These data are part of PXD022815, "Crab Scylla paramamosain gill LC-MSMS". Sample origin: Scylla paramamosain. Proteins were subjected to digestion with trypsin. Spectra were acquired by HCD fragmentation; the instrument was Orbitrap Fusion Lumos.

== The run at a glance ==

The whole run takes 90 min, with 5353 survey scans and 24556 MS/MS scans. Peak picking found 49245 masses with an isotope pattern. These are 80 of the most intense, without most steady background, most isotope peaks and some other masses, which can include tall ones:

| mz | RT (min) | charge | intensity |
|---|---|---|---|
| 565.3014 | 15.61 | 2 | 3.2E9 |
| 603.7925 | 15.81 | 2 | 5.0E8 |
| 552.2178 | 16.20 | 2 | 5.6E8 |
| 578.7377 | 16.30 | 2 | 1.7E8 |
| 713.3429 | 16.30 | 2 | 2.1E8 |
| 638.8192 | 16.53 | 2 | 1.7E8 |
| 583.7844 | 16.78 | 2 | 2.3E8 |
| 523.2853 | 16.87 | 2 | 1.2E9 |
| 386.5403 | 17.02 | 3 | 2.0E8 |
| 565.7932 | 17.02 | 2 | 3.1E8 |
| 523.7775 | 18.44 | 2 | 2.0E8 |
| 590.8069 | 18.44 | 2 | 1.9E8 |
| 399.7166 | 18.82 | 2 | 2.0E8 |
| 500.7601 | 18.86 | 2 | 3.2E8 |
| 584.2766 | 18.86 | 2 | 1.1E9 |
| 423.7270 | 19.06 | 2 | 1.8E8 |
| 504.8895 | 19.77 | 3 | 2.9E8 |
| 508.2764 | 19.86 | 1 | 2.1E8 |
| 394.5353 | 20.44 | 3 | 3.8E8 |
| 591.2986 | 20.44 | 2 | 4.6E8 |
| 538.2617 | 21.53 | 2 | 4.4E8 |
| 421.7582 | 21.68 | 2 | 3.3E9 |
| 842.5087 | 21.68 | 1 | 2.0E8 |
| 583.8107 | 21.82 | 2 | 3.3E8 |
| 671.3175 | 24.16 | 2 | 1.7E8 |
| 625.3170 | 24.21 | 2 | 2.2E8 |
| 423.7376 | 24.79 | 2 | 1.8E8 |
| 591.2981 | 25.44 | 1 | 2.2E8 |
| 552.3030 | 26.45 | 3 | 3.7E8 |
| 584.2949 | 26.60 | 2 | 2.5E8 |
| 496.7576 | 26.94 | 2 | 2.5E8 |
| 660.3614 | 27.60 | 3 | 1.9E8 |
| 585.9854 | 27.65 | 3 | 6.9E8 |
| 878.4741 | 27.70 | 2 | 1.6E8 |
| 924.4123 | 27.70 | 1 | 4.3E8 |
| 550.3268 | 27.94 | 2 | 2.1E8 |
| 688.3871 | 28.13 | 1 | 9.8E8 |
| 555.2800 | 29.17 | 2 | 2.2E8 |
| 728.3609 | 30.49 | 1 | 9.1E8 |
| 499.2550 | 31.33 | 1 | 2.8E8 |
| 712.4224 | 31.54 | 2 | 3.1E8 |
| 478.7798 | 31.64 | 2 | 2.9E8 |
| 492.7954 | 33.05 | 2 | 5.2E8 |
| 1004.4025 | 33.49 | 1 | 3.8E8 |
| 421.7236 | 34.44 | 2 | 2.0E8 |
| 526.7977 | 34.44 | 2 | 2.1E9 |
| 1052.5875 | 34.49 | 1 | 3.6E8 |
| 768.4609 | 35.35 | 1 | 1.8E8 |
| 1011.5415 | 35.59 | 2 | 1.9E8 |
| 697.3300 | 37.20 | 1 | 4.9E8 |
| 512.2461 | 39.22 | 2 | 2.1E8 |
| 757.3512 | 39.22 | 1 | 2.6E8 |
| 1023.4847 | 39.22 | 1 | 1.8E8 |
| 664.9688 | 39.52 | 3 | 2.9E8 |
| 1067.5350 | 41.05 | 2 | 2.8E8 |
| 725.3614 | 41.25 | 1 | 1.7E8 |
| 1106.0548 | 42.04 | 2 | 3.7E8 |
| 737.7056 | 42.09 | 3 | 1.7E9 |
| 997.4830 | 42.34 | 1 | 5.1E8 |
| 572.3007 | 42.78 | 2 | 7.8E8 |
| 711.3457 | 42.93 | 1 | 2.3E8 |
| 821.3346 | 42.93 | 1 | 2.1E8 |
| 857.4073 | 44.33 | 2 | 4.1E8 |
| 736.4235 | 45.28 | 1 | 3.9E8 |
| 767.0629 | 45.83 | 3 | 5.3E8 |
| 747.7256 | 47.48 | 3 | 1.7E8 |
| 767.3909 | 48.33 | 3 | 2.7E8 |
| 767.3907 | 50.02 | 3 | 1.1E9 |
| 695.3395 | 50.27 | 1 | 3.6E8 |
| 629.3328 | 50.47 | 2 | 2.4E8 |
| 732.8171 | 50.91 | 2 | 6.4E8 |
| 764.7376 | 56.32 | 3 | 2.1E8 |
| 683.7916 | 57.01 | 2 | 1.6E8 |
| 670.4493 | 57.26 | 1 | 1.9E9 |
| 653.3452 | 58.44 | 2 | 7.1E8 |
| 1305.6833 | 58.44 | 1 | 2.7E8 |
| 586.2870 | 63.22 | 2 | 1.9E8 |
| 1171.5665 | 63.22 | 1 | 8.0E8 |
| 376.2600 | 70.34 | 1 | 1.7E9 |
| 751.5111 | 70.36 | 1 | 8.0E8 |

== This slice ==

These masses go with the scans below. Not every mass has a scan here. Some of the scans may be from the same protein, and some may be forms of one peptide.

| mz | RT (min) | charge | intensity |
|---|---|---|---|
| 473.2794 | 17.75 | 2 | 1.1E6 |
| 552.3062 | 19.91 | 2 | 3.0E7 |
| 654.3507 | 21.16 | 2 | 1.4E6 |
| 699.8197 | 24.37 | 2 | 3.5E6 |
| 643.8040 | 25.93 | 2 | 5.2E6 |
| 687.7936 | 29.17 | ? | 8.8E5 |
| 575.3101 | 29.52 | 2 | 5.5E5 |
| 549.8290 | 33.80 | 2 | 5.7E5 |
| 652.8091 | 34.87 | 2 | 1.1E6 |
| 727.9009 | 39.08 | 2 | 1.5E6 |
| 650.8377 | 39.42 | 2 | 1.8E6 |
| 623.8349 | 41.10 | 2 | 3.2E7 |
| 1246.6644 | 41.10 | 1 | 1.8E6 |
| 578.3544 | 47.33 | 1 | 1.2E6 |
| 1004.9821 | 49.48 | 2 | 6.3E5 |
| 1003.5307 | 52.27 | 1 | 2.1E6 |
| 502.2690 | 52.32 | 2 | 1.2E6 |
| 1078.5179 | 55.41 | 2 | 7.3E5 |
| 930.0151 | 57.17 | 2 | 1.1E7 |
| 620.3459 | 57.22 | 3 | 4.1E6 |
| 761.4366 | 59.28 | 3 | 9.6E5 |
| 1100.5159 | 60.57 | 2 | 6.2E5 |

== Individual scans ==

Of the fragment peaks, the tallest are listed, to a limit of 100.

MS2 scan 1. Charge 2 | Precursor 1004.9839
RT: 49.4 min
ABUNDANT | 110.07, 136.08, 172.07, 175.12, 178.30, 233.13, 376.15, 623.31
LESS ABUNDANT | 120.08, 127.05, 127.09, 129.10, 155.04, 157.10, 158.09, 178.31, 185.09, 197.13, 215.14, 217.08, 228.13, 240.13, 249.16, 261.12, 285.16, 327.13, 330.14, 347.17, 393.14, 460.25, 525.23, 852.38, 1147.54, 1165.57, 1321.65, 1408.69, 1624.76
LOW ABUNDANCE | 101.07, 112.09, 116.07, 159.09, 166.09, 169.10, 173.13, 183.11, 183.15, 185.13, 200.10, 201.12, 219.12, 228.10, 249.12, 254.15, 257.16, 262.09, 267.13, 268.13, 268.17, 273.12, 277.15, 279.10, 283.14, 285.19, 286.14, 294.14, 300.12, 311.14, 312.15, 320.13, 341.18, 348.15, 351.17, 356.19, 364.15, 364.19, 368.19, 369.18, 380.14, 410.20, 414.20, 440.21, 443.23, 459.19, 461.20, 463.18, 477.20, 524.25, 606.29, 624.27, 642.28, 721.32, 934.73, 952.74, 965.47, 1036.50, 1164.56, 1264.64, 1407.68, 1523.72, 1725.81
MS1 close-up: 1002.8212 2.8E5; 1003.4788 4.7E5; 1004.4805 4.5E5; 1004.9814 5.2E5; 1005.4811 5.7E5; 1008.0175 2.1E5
Fragment annotation: 175.12 = y1 | 136.08 = immonium Y | 623.31 = y5 | 172.07 = b2 | 330.14 = y3-NH3 | 460.25 = y4 | 285.16 = b3 | 155.04 = b2-NH3 | 1147.54 = y10-NH3 | 852.38 = y7 | 347.17 = y3 | 393.14 = int(NDY) | 158.09 = y1-NH3 | 1036.50 = y9 | 965.47 = y8 | 1407.68 = y13 | 1164.56 = y10 | 257.16 = a3 | 414.20 = int(ALND) | 273.12 = y2-NH3 | 112.09 = immonium R-NH3 | 286.14 = int(LGD) | 101.07 = immonium Q | 443.23 = y4-NH3 | 606.29 = y5-NH3 | 356.19 = int(GVQA) | 268.13 = b3-NH3 | 369.18 = b4-NH3 | 368.19 = b4-H2O | 721.32 = y6-NH3
Interpretation: GNLTTDSGVQALNDYLGDR
Assignment confidence: very strong
From: Elongation factor 1-beta (O3P69_002628, A0AAW0UM69)

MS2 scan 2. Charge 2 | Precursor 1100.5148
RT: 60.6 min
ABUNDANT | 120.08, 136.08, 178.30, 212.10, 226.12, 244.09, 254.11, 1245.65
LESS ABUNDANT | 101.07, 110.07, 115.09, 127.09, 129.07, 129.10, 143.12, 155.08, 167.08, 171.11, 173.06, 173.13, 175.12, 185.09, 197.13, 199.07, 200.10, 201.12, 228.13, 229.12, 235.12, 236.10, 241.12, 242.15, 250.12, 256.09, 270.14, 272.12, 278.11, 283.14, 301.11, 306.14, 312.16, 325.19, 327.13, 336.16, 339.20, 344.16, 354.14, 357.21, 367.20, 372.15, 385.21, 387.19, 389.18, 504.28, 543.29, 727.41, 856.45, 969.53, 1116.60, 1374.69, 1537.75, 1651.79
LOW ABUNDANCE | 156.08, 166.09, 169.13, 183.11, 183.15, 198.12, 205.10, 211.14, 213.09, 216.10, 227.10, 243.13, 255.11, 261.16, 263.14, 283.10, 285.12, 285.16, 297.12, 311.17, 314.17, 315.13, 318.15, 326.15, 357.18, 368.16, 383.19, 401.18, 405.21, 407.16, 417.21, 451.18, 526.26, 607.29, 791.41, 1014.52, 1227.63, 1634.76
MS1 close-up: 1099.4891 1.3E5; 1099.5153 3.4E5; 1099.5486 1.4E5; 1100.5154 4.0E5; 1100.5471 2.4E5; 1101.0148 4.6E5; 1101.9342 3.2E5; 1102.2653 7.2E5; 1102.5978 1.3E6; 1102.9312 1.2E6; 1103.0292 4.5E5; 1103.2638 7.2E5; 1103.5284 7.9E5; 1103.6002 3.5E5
Fragment annotation: 244.09 = b3 | 136.08 = immonium Y | 120.08 = immonium F | 1245.65 = y11-CH4SO | 173.06 = b2 | 727.41 = y7-CH4SO | 1374.69 = y12-CH4SO | 372.15 = b5 | 856.45 = y8-CH4SO | 1651.79 = y14-CH4SO | 969.53 = y9-CH4SO | 1116.60 = y10-CH4SO | 1537.75 = y13-CH4SO | 543.29 = y5-CH4SO | 387.19 = y4-CH4SO | 354.14 = b5-H2O | 344.16 = a5 | 216.10 = a3 | 791.41 = y7 | 315.13 = b4 | 607.29 = y5 | 297.12 = b4-H2O | 451.18 = y4
Interpretation: DGAAGINYEEFLEALRPSM[+15.9949]T
Assignment confidence: strong
From: EF-hand domain-containing protein (O3P69_014047, A0AAW0SU72)

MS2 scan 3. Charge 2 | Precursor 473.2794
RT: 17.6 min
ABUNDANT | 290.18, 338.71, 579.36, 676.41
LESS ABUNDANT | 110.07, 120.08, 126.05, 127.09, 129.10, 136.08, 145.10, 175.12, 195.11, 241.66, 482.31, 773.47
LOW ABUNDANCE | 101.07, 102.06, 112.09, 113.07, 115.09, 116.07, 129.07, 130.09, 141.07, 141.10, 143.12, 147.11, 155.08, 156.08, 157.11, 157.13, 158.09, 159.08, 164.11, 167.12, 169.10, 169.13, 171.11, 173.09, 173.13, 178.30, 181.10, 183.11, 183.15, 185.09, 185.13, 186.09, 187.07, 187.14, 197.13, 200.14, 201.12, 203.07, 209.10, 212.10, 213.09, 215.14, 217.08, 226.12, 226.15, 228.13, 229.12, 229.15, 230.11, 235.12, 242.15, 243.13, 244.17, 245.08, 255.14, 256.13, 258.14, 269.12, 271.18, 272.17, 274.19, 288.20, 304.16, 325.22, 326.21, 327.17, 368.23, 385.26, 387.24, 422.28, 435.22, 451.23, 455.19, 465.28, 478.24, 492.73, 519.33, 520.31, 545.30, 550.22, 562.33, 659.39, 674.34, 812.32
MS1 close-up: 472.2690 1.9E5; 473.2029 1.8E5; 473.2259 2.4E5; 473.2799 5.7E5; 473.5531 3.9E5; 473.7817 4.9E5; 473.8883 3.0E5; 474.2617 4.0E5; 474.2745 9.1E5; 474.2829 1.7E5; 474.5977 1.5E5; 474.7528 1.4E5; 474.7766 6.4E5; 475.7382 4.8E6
Fragment annotation: 579.36 = y5 | 676.41 = y6 | 338.71 = y6 2+ | 290.18 = y5 2+ | 482.31 = y4 | 175.12 = y1 | 241.66 = y4 2+ | 773.47 = y7 | 145.10 = a2 | 195.11 = int(PP) | 385.26 = y3 | 387.24 = y7 2+ | 167.12 = int(PP-CO) | 158.09 = y1-NH3 | 465.28 = y4-NH3 | 173.09 = b2 | 562.33 = y5-NH3 | 112.09 = immonium R-NH3 | 659.39 = y6-NH3 | 288.20 = y2 | 242.15 = a3 | 155.08 = b2-H2O | 141.10 = int(AP-CO) | 368.23 = y3-NH3 | 271.18 = y2-NH3 | 169.10 = int(AP) | 157.11 = y1-H2O
Interpretation: TAPPPPPIR
Assignment confidence: very strong
From: Osteoclast-stimulating factor 1 (O3P69_006008, A0AAW0U6A5)

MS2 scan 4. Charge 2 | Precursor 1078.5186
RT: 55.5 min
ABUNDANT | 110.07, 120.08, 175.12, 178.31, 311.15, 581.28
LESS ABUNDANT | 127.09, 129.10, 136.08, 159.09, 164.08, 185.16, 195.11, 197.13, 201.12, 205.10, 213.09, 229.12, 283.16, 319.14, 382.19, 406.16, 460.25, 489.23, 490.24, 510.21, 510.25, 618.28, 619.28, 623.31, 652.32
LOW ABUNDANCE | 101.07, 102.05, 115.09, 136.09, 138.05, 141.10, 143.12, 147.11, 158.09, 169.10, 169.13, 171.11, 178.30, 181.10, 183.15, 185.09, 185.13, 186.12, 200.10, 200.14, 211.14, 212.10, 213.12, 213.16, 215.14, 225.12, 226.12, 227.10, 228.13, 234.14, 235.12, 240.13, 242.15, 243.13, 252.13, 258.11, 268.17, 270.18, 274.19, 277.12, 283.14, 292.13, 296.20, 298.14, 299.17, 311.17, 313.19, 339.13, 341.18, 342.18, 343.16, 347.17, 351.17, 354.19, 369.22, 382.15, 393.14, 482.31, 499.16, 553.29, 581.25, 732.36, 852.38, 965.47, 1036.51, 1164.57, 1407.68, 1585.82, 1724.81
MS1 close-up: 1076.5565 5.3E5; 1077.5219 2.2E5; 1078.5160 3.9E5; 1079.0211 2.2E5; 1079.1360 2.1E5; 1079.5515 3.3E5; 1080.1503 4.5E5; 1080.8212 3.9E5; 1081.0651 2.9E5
Relative to scan 1, this peptide measures about 147.07 Da heavier. Shared peaks include scan 1's y3, y4, y5, y7, y8, y9, y10 and y13. Moved by the same mass: scan 1's b2 to 319.14 (b3 here).
Fragment annotation: 120.08 = immonium F | 175.12 = y1 | 623.31 = y5 | 460.25 = y4 | 136.08 = immonium Y | 319.14 = b3 | 652.32 = y12-NH3 2+ | 205.10 = b2 | 1164.57 = y10 | 299.17 = int(VQA) | 101.07 = immonium Q | 1036.51 = y9 | 852.38 = y7 | 158.09 = y1-NH3 | 1407.68 = y13 | 347.17 = y3 | 965.47 = y8 | 313.19 = int(QAL) | 1724.81 = y16 | 393.14 = int(NDY) | 343.16 = int(LND)
Interpretation: FGNLTTDSGVQALNDYLGDR
Assignment confidence: very strong
From: Elongation factor 1-beta (O3P69_002628, A0AAW0UM69)

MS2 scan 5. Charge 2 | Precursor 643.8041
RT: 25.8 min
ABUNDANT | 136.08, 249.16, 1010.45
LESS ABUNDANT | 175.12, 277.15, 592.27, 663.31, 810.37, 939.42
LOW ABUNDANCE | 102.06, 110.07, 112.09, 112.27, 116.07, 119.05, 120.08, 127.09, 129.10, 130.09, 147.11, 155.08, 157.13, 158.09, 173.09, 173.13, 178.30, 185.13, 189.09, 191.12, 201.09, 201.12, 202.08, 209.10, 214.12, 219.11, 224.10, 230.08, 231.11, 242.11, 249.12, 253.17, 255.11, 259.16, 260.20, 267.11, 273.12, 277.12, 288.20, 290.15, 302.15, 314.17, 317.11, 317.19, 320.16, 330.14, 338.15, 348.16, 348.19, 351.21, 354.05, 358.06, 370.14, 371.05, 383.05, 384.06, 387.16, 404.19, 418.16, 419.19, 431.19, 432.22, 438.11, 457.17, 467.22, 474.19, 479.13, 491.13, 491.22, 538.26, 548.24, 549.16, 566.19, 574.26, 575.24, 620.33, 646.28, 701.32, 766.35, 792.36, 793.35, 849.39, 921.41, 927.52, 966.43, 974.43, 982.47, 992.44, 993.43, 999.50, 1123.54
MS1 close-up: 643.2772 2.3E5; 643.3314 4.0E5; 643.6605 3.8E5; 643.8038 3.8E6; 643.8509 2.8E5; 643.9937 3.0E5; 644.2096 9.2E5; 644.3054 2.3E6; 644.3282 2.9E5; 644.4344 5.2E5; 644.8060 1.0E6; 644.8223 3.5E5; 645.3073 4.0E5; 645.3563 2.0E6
Fragment annotation: 136.08 = immonium Y | 249.16 = a2 | 1010.45 = y9 | 810.37 = y7 | 175.12 = y1 | 663.31 = y6 | 277.15 = b2 | 939.42 = y8 | 592.27 = y5 | 201.09 = int(AE) | 491.22 = y4 | 120.08 = immonium F | 348.16 = int(AEF) | 348.19 = b3 | 173.09 = int(AT) | 921.41 = y8-H2O | 1123.54 = y10 | 185.13 = int(LA) | 992.44 = y9-H2O | 387.16 = y3-NH3 | 273.12 = y2-NH3 | 158.09 = y1-NH3 | 474.19 = y4-NH3 | 792.36 = y7-H2O | 157.13 = int(LA-CO) | 112.09 = immonium R-NH3 | 404.19 = y3 | 575.24 = y5-NH3 | 219.11 = int(FA) | 793.35 = y7-NH3 | 314.17 = int(LAE) | 277.12 = int(EF) | 249.12 = int(EF-CO) | 290.15 = y2 | 102.06 = immonium E | 155.08 = int(AT-H2O) | 320.16 = int(FAT) | 302.15 = int(FAT-H2O) | 993.43 = y9-NH3 | 330.14 = int(AEF-H2O) | 646.28 = y6-NH3 | 574.26 = y5-H2O | 191.12 = int(FA-CO) | 317.11 = int(SND) | 230.08 = int(ND) | 419.19 = int(AEFA) | 418.16 = int(TSND) | 189.09 = int(TS) | 202.08 = int(SN)
Interpretation: YLAEFATSNDR
Assignment confidence: very strong
From: 14-3-3 protein epsilon (O3P69_009845, A0AAW0SNI1)

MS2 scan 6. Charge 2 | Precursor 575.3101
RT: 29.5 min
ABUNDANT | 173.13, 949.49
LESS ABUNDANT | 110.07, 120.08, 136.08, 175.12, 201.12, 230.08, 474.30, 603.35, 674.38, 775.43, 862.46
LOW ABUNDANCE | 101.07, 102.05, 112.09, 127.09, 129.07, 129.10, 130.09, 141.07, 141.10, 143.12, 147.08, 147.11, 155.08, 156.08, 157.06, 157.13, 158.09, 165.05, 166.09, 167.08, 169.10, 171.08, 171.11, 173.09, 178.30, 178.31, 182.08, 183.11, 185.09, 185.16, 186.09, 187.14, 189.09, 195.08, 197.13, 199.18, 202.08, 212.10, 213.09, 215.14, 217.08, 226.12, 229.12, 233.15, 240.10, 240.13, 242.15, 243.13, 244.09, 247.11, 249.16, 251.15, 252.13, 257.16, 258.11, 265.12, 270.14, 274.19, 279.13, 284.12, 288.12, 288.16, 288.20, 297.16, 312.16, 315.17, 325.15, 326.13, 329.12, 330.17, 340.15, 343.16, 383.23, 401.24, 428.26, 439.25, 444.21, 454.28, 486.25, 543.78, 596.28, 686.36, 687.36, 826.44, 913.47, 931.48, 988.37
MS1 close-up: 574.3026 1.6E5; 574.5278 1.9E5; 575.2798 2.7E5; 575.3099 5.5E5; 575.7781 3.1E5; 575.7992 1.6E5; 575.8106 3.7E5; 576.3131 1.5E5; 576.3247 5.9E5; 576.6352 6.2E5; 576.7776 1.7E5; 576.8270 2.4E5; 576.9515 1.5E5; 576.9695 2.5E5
Fragment annotation: 173.13 = a2 | 949.49 = y9 | 175.12 = y1 | 201.12 = b2 | 862.46 = y8 | 674.38 = y6 | 775.43 = y7 | 474.30 = y4 | 603.35 = y5 | 270.14 = b3-H2O | 158.09 = y1-NH3 | 274.19 = y2 | 102.05 = immonium E | 217.08 = int(ES) | 931.48 = y9-H2O | 183.11 = b2-H2O | 288.16 = b3 | 173.09 = int(TA) | 257.16 = y2-NH3 | 189.09 = int(ST) | 312.16 = int(ESL-H2O) | 171.08 = int(ST-H2O) | 330.17 = int(ESL) | 112.09 = immonium R-NH3 | 155.08 = int(TA-H2O) | 288.12 = int(AES)
Interpretation: SLSSTAESLVR
Assignment confidence: very strong
From: VWFD domain-containing protein (O3P69_005901, A0AAW0U7J7)

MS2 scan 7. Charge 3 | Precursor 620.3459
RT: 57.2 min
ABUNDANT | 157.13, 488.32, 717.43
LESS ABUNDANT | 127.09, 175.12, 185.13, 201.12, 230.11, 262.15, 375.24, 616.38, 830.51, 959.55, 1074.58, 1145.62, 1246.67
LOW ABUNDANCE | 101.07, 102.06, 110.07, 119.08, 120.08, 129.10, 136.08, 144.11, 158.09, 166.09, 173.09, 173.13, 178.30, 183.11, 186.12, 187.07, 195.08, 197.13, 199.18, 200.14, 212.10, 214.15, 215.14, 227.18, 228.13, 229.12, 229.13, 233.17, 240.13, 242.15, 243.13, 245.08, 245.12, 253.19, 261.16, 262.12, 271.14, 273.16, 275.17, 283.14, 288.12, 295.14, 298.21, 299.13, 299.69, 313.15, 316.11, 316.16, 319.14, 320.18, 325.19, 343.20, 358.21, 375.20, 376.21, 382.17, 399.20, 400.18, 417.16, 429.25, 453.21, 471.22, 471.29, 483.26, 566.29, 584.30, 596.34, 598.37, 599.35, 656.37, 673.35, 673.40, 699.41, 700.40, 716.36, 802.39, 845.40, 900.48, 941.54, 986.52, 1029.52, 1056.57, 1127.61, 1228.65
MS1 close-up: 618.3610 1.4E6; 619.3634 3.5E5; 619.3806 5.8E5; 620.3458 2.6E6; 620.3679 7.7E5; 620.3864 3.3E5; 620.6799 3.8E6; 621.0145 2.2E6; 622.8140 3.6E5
Fragment annotation: 717.43 = y6 | 157.13 = a2 | 488.32 = y4 | 616.38 = y5 | 185.13 = b2 | 375.24 = y3 | 830.51 = y7 | 262.15 = y2 | 175.12 = y1 | 1074.58 = y9 | 230.11 = int(TQ) | 201.12 = int(LS) | 1145.62 = y10 | 1246.67 = y11 | 959.55 = y8 | 599.35 = y5-NH3 | 245.12 = y2-NH3 | 343.20 = int(ITQ) | 358.21 = y3-NH3 | 245.08 = int(DE) | 941.54 = y8-H2O | 316.16 = int(SGK[+43.0058]) | 197.13 = int(IT-H2O) | 298.21 = b3 | 215.14 = int(IT) | 243.13 = int(EI) | 102.06 = immonium E | 288.12 = int(TAD) | 598.37 = y5-H2O | 101.07 = immonium Q | 158.09 = y1-NH3 | 199.18 = int(IL-CO) | 212.10 = int(TQ-H2O) | 299.69 = y5-H2O 2+ | 242.15 = int(QI) | 699.41 = y6-H2O | 173.13 = int(LS-CO) | 417.16 = int(TADE) | 1228.65 = y11-H2O | 1127.61 = y10-H2O | 1056.57 = y9-H2O | 183.11 = int(LS-H2O) | 173.09 = int(TA) | 227.18 = int(IL) | 316.11 = int(ADE) | 273.16 = int(K[+43.0058]T) | 325.19 = int(ITQ-H2O) | 214.15 = int(QI-CO) | 1029.52 = b10 | 900.48 = b9 | 471.29 = y4-NH3 | 596.34 = b6-NH3 | 229.13 = int(GK[+43.0058]) | 187.07 = int(AD) | 429.25 = int(LSGK[+43.0058]) | 700.40 = y6-NH3
Interpretation: AILSGK[+43.0058]TADEITQILSR
Assignment confidence: strong
From: Uncharacterized protein (D2DT04)

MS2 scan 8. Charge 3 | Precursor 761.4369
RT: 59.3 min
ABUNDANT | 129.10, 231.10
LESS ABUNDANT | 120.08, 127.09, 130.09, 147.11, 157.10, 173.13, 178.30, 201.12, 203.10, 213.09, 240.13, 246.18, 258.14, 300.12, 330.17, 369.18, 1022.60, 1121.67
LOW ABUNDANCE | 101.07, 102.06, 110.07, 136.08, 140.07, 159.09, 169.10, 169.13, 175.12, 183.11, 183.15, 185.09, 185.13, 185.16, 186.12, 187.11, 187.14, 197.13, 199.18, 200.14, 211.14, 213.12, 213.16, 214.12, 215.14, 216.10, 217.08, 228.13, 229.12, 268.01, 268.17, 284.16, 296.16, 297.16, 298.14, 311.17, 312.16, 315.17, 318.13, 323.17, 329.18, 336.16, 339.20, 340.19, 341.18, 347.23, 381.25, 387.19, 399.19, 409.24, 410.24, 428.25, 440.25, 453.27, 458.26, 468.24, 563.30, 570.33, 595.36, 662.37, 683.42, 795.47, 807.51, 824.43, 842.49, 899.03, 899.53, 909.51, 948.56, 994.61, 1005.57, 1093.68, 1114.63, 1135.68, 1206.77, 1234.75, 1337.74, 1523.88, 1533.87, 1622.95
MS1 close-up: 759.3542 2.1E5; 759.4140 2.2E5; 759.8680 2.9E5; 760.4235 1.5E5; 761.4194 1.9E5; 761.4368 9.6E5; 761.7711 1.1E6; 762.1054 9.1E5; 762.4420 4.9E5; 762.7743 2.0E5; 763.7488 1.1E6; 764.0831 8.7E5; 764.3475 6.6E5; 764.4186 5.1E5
Fragment annotation: 129.10 = a2 | 147.11 = y1 | 240.13 = b3-H2O | 157.10 = b2 | 130.09 = y1-NH3 | 369.18 = b4-H2O | 330.17 = int(VTE) | 246.18 = y2 | 258.14 = b3 | 300.12 = int(SET-H2O) | 347.23 = y3 | 563.30 = y5 | 387.19 = b4 | 842.49 = y15 2+ | 899.53 = y16 2+ isotope | 312.16 = int(VTE-H2O) | 340.19 = int(PIE) | 899.03 = y16 2+ | 102.06 = immonium E | 1114.63 = y10 | 311.17 = int(LNT-H2O) | 318.13 = int(SET) | 458.26 = y4-H2O | 453.27 = int(PIEI) | 329.18 = int(LNT) | 468.24 = b5-H2O | 948.56 = y17 2+ | 315.17 = int(NTV) | 662.37 = y6 | 428.25 = int(VLNT) | 297.16 = int(NTV-H2O)
Interpretation: GVTEVLNTVVRPIEIVSETVK
Assignment confidence: very strong
From: Proteasome subunit beta (O3P69_013963, A0AAW0STV1)

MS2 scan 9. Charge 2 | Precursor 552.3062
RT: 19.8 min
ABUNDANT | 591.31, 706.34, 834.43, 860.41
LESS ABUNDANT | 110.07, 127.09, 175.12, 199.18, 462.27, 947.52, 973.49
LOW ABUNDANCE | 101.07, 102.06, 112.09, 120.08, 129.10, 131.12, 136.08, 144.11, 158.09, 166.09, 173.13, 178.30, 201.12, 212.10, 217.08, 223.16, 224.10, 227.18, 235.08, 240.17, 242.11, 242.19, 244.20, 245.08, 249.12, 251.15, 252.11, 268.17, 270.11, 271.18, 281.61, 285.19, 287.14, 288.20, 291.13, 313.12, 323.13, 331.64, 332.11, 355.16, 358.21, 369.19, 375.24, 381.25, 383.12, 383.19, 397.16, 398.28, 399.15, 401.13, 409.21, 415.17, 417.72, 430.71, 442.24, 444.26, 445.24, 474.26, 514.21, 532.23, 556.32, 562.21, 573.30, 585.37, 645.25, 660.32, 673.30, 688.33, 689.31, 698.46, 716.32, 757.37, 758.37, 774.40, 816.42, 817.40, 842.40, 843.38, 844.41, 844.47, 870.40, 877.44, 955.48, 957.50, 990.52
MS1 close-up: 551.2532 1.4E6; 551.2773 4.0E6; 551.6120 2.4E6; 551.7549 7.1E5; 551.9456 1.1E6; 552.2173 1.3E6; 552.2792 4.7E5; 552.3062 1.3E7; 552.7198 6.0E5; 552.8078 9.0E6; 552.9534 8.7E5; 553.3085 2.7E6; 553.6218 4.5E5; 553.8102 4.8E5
Fragment annotation: 706.34 = y6 | 834.43 = y7 | 591.31 = y5 | 462.27 = y4 | 175.12 = y1 | 947.52 = y8 | 129.10 = a1 | 417.72 = y7 2+ | 573.30 = y5-H2O | 375.24 = y3 | 474.26 = y8 2+ | 688.33 = y6-H2O | 409.21 = y7-NH3 2+ | 288.20 = y2 | 271.18 = y2-NH3 | 158.09 = y1-NH3 | 245.08 = int(DE) | 689.31 = y6-NH3 | 817.40 = y7-NH3 | 358.21 = y3-NH3 | 201.12 = int(SL) | 242.19 = a2 | 445.24 = y4-NH3 | 398.28 = b3 | 112.09 = immonium R-NH3 | 173.13 = int(SL-CO) | 381.25 = b3-NH3 | 102.06 = immonium E | 332.11 = int(DES) | 217.08 = int(ES) | 444.26 = y4-H2O
Interpretation: [+43.0058]-ILKDESSLR
Assignment confidence: moderate
Lower-ranked matches: ILK[+43.0058]DESSLR (very weak)
From: Uncharacterized protein (D2DT04)

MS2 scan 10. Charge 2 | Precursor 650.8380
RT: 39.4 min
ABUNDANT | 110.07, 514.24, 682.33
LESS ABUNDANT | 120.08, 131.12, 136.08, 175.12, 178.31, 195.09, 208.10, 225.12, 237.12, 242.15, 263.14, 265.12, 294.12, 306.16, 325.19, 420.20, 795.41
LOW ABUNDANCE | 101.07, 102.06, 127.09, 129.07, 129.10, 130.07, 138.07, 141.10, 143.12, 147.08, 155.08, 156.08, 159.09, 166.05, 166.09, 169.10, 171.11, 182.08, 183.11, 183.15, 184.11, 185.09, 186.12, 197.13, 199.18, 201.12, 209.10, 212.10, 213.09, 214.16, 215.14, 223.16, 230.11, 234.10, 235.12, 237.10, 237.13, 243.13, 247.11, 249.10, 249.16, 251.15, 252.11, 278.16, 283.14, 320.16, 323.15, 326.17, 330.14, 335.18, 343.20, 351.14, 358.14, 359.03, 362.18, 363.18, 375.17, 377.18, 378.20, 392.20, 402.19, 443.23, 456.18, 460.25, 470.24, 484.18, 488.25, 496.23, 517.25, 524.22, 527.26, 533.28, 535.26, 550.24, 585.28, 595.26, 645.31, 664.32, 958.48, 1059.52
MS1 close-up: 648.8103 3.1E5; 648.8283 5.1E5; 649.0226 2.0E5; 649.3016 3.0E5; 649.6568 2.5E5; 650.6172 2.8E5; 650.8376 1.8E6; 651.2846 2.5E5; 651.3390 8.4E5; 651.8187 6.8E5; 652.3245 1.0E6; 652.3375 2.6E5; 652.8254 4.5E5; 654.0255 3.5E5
Fragment annotation: 110.07 = immonium H | 682.33 = y7 | 514.24 = y5 | 242.15 = b2 | 136.08 = immonium Y | 420.20 = int(PAHGG) | 306.16 = int(PAH) | 120.08 = immonium F | 263.14 = y2 | 225.12 = b2-NH3 | 195.09 = int(HG) | 265.12 = int(TY) | 325.19 = b3-H2O | 237.12 = int(TY-CO) | 795.41 = y8 | 363.18 = int(PAHG) | 343.20 = b3 | 127.09 = int(GP-CO) | 212.10 = int(GGP) | 252.11 = int(HGG) | 585.28 = y6 | 101.07 = immonium Q | 209.10 = int(AH) | 155.08 = int(GP) | 230.11 = int(QT) | 320.16 = y3 | 1059.52 = y10 | 141.10 = int(PA-CO) | 488.25 = b4-H2O | 326.17 = b3-NH3 | 169.10 = int(PA) | 378.20 = int(TYI) | 166.09 = y1 | 214.16 = a2 | 247.11 = int(TY-H2O) | 377.18 = y4 | 323.15 = int(AHGG) | 517.25 = int(PAHGGP) | 958.48 = y9
Interpretation: LQTYIPAHGGPF
Assignment confidence: very strong
From: GTP:AMP phosphotransferase, mitochondrial (O3P69_005026, A0AAW0U9M2)

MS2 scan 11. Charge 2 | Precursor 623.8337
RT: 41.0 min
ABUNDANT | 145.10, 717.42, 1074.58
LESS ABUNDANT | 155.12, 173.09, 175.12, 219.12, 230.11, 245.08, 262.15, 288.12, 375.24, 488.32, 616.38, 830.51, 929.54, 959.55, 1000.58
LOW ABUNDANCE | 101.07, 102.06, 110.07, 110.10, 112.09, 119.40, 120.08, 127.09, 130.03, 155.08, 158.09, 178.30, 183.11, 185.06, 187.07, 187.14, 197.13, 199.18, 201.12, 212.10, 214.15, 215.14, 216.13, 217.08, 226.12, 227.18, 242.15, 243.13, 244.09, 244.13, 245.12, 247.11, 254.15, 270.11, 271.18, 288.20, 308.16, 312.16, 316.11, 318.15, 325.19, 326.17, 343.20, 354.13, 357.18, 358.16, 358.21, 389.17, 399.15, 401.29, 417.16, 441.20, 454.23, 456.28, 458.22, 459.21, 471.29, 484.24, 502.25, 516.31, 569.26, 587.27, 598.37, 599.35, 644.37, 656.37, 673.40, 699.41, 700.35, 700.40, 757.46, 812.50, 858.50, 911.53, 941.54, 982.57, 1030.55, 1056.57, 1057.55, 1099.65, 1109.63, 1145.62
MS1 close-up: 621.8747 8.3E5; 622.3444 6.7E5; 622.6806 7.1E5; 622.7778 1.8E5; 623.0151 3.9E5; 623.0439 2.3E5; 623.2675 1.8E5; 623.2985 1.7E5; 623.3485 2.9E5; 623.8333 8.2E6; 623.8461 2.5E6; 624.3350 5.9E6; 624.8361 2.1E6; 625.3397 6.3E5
Compared with scan 7, the neutral mass is about 612.36 Da lighter. Shared peaks include scan 7's y3, y4, y5, y6, y7, y8, y9 and y10. Shifted by that mass: scan 7's b9 to 288.12 (b3 here), b10 to 417.16 (b4 here).
Fragment annotation: 717.42 = y6 | 145.10 = a2 | 1074.58 = y9 | 830.51 = y7 | 288.12 = b3 | 173.09 = b2 | 245.08 = int(DE) | 959.55 = y8 | 175.12 = y1 | 616.38 = y5 | 488.32 = y4 | 230.11 = int(TQ) | 375.24 = y3 | 262.15 = y2 | 343.20 = int(ITQ) | 417.16 = b4 | 217.08 = int(DE-CO) | 101.07 = immonium Q | 941.54 = y8-H2O | 245.12 = y2-NH3 | 316.11 = int(ADE) | 358.16 = int(DEI) | 215.14 = int(IT) | 187.07 = int(AD) | 270.11 = b3-H2O | 358.21 = y3-NH3 | 325.19 = int(ITQ-H2O) | 1145.62 = y10 | 599.35 = y5-NH3 | 389.17 = a4 | 1056.57 = y9-H2O | 399.15 = b4-H2O | 197.13 = int(IT-H2O) | 699.41 = y6-H2O | 456.28 = int(ITQI) | 158.09 = y1-NH3 | 183.11 = int(LS-H2O) | 242.15 = int(QI) | 459.21 = int(DEIT) | 598.37 = y5-H2O | 700.40 = y6-NH3 | 1057.55 = y9-NH3 | 471.29 = y4-NH3 | 812.50 = y7-H2O | 214.15 = int(QI-CO) | 102.06 = immonium E | 243.13 = int(EI) | 187.14 = int(IT-CO) | 212.10 = int(TQ-H2O) | 199.18 = int(IL-CO) | 155.08 = b2-H2O | 227.18 = int(IL) | 112.09 = immonium R-NH3 | 201.12 = int(LS)
Interpretation: TADEITQILSR
Assignment confidence: very strong
From: Uncharacterized protein (D2DT04)

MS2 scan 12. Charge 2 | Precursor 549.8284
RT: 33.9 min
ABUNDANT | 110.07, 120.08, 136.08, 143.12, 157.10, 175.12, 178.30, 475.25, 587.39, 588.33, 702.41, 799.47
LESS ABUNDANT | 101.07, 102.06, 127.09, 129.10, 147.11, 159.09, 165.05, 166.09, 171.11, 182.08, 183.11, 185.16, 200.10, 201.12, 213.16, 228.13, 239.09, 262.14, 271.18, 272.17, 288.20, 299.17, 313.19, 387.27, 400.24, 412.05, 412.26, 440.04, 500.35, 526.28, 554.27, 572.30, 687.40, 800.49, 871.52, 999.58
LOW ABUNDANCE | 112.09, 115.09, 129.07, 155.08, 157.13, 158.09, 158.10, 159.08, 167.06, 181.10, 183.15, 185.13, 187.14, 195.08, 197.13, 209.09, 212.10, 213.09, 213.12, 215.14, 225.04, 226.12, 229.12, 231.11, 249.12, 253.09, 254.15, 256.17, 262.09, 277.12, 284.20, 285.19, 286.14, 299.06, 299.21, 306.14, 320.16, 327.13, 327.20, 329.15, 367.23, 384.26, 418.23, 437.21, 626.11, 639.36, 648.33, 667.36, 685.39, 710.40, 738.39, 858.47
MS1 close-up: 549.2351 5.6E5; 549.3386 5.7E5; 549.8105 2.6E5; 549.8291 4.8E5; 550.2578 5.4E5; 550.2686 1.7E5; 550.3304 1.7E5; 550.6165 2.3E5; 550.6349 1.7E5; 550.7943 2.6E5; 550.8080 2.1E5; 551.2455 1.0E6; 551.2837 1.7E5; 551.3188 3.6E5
Fragment annotation: 588.33 = y6 | 157.10 = b2 | 475.25 = y5 | 228.13 = b3 | 129.10 = a2 | 687.40 = y7 | 262.14 = y2 | 800.49 = y8 | 271.18 = a4 | 999.58 = y11 | 412.26 = b5 | 871.52 = y9 | 147.11 = y1 | 299.17 = b4 | 418.23 = y4 | 384.26 = a5
Interpretation: VGAALVLGGVDK
Assignment confidence: very strong
From: Proteasome subunit beta (O3P69_013963, A0AAW0STV1)

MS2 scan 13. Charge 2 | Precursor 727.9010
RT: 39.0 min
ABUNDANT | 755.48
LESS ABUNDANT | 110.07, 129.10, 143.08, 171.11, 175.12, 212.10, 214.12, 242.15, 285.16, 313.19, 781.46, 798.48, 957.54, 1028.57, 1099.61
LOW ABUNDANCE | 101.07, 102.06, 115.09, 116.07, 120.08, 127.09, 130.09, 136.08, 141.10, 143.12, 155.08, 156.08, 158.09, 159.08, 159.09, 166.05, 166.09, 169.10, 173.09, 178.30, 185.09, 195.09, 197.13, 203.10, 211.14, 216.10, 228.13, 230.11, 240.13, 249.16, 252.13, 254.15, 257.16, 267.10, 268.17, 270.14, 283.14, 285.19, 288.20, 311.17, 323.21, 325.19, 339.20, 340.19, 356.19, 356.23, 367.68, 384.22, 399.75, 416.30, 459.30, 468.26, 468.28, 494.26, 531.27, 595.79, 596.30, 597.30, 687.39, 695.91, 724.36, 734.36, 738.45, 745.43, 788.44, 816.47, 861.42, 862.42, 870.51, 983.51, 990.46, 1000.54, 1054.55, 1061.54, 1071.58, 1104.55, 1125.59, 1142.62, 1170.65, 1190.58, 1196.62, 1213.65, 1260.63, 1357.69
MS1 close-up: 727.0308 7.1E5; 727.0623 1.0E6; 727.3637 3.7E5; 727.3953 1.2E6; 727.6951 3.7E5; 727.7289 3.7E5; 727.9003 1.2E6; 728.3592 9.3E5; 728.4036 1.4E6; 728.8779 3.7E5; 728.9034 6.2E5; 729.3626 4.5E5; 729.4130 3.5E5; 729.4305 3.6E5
Fragment annotation: 242.15 = b3 | 798.48 = y6 | 781.46 = y6-NH3 | 175.12 = y1 | 143.08 = b2 | 214.12 = int(AAA) | 313.19 = b4 | 212.10 = int(AAS-H2O) | 115.09 = a2 | 1125.59 = y10-NH3 | 1054.55 = y9-NH3 | 285.19 = a4 | 1071.58 = y9 | 384.22 = b5 | 983.51 = y8-NH3 | 1000.54 = y8 | 102.06 = immonium E | 1196.62 = y11-NH3 | 356.23 = a5 | 340.19 = int(PLE) | 459.30 = y3 | 1142.62 = y10 | 1213.65 = y11 | 230.11 = int(AAS) | 288.20 = y2 | 158.09 = y1-NH3
Interpretation: AAVAAASDPLEK[+43.0058]LR
Assignment confidence: weak
From: EF-hand domain-containing protein (O3P69_014047, A0AAW0SU72), if the peptide is right

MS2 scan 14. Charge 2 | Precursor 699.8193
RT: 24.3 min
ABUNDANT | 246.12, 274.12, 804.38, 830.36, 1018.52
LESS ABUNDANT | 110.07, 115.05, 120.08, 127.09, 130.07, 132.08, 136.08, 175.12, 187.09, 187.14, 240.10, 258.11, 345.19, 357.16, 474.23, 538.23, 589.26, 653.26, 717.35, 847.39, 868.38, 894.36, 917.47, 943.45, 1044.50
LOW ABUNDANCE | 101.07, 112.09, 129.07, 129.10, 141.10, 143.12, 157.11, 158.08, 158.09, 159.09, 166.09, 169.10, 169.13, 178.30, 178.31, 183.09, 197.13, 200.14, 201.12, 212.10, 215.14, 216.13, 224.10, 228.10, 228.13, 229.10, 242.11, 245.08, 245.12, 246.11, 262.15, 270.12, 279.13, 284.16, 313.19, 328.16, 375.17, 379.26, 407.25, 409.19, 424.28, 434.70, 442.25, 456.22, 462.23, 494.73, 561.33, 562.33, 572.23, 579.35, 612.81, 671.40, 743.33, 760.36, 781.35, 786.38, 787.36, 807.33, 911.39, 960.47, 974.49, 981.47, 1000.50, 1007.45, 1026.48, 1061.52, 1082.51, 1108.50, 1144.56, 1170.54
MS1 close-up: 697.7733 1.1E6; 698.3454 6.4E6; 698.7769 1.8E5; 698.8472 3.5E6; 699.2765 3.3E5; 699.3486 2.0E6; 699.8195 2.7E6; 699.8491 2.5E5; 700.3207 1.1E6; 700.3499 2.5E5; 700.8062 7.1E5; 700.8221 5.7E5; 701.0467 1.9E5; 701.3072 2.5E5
Fragment annotation: no ion series assigned
Interpretation: unassigned

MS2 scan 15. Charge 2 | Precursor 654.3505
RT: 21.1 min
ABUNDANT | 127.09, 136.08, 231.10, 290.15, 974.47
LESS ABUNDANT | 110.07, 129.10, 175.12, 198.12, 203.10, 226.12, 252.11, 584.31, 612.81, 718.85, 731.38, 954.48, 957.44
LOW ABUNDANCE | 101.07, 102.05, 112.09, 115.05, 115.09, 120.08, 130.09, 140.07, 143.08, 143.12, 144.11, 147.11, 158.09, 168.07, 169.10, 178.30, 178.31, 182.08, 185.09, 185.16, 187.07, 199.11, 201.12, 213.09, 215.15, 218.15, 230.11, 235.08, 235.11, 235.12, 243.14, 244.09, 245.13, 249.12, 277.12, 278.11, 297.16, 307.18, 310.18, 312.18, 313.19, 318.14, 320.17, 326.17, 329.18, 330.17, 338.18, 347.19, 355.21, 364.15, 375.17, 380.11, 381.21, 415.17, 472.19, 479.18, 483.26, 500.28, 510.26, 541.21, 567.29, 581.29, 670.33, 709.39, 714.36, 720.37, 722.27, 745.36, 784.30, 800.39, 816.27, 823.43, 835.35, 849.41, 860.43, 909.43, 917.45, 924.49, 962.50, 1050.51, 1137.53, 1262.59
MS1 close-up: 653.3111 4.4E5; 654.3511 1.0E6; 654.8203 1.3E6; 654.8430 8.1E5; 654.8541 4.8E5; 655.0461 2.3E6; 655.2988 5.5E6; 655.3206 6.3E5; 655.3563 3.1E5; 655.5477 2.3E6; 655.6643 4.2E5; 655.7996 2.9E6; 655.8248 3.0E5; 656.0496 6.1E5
Fragment annotation: 136.08 = immonium Y | 226.12 = b2-NH3 | 129.10 = y1-H2O | 144.11 = a1 | 147.11 = y1 | 297.16 = b3-NH3 | 581.29 = b11 2+ | 381.21 = y3 | 130.09 = y1-NH3 | 310.18 = y2 | 102.05 = immonium E | 215.15 = a2 | 243.14 = b2
Interpretation: K[+43.0058]AAAENSLVAYK
Assignment confidence: very weak
Lower-ranked matches: SIQRSILM[+15.9949]MGR (very weak)
From: 14-3-3 protein epsilon (O3P69_009845, A0AAW0SNI1), if the peptide is right

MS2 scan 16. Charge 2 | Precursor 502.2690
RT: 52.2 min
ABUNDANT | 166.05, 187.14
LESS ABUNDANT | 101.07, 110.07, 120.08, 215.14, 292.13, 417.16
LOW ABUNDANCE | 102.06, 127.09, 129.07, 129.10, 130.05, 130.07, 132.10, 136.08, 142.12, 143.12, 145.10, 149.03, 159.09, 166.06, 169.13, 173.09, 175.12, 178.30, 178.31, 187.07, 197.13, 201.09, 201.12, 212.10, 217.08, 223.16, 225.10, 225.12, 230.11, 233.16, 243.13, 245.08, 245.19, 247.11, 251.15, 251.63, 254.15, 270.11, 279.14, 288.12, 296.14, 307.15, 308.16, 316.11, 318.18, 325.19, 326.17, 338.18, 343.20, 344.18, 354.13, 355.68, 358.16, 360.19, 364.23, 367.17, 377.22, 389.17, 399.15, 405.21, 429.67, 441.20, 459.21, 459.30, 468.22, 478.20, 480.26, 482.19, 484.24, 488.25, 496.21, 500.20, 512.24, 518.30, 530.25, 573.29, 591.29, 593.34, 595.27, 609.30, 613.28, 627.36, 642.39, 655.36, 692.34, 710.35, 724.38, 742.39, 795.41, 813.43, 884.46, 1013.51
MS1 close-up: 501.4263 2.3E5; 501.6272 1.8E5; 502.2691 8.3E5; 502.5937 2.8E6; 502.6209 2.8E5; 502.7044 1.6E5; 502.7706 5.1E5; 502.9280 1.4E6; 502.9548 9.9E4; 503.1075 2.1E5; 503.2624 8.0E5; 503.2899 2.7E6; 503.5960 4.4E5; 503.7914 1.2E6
Against scan 11, the neutral mass is about 243.13 Da lighter. Recurring here: that scan's b2, b3 and b4. Shifted by that mass: that scan's y3 to 132.10 (y1 here), y4 to 245.19 (y2 here).
Fragment annotation: 417.16 = b4 | 101.07 = immonium Q | 132.10 = y1 | 288.12 = b3 | 145.10 = a2 | 102.06 = immonium E | 173.09 = b2 | 399.15 = b4-H2O | 245.19 = y2 | 530.25 = b5 | 389.17 = a4 | 613.28 = b6-H2O | 512.24 = b5-H2O | 270.11 = b3-H2O
Interpretation: TADEITQIL
Assignment confidence: strong
From: Uncharacterized protein (D2DT04)

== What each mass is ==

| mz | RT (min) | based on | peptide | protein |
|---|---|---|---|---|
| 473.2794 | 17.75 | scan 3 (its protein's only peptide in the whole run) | TAPPPPPIR | Osteoclast-stimulating factor 1 (A0AAW0U6A5) (rests on one peptide) |
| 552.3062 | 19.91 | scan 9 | [+43.0058]-ILKDESSLR (site uncertain) | Uncharacterized protein (D2DT04) |
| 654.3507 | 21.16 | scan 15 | K[+43.0058]AAAENSLVAYK (only a guess) | 14-3-3 protein epsilon (A0AAW0SNI1), if the peptide is right |
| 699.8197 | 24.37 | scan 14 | unlabelled | - |
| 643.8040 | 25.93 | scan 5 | YLAEFATSNDR | 14-3-3 protein epsilon (A0AAW0SNI1) |
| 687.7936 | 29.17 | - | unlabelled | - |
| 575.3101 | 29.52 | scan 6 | SLSSTAESLVR | VWFD domain-containing protein (A0AAW0U7J7) |
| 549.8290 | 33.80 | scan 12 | VGAALVLGGVDK | Proteasome subunit beta (A0AAW0STV1) |
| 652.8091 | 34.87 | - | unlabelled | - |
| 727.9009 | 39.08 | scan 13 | AAVAAASDPLEK[+43.0058]LR (uncertain) | EF-hand domain-containing protein (A0AAW0SU72), if the peptide is right |
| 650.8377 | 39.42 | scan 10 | LQTYIPAHGGPF | GTP:AMP phosphotransferase, mitochondrial (A0AAW0U9M2) |
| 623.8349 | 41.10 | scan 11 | TADEITQILSR | Uncharacterized protein (D2DT04) |
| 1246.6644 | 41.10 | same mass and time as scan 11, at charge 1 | TADEITQILSR | Uncharacterized protein (D2DT04) |
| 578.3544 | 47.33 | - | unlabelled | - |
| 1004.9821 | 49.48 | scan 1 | GNLTTDSGVQALNDYLGDR | Elongation factor 1-beta (A0AAW0UM69) |
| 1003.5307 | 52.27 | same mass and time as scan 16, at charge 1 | TADEITQIL | Uncharacterized protein (D2DT04) |
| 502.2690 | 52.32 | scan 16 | TADEITQIL | Uncharacterized protein (D2DT04) |
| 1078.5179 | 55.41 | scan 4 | FGNLTTDSGVQALNDYLGDR | Elongation factor 1-beta (A0AAW0UM69) |
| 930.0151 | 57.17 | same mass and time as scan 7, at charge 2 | AILSGK[+43.0058]TADEITQILSR | Uncharacterized protein (D2DT04) |
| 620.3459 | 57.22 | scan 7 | AILSGK[+43.0058]TADEITQILSR | Uncharacterized protein (D2DT04) |
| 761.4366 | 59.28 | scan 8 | GVTEVLNTVVRPIEIVSETVK | Proteasome subunit beta (A0AAW0STV1) |
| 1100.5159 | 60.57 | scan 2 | DGAAGINYEEFLEALRPSM[+15.9949]T | EF-hand domain-containing protein (A0AAW0SU72) |

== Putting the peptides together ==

- Scans 1 and 4: 2 peptides of Elongation factor 1-beta (O3P69_002628, A0AAW0UM69). These scans cover residues 60-79 of its 273 residues.
- Scans 7, 9, 11 and 16: 4 peptides of Uncharacterized protein (D2DT04). These scans cover residues 64-72 and 81-97 of its 108 residues.
- Scans 8 and 12: 2 peptides of Proteasome subunit beta (O3P69_013963, A0AAW0STV1). These scans cover residues 131-142 and 244-264 of its 274 residues.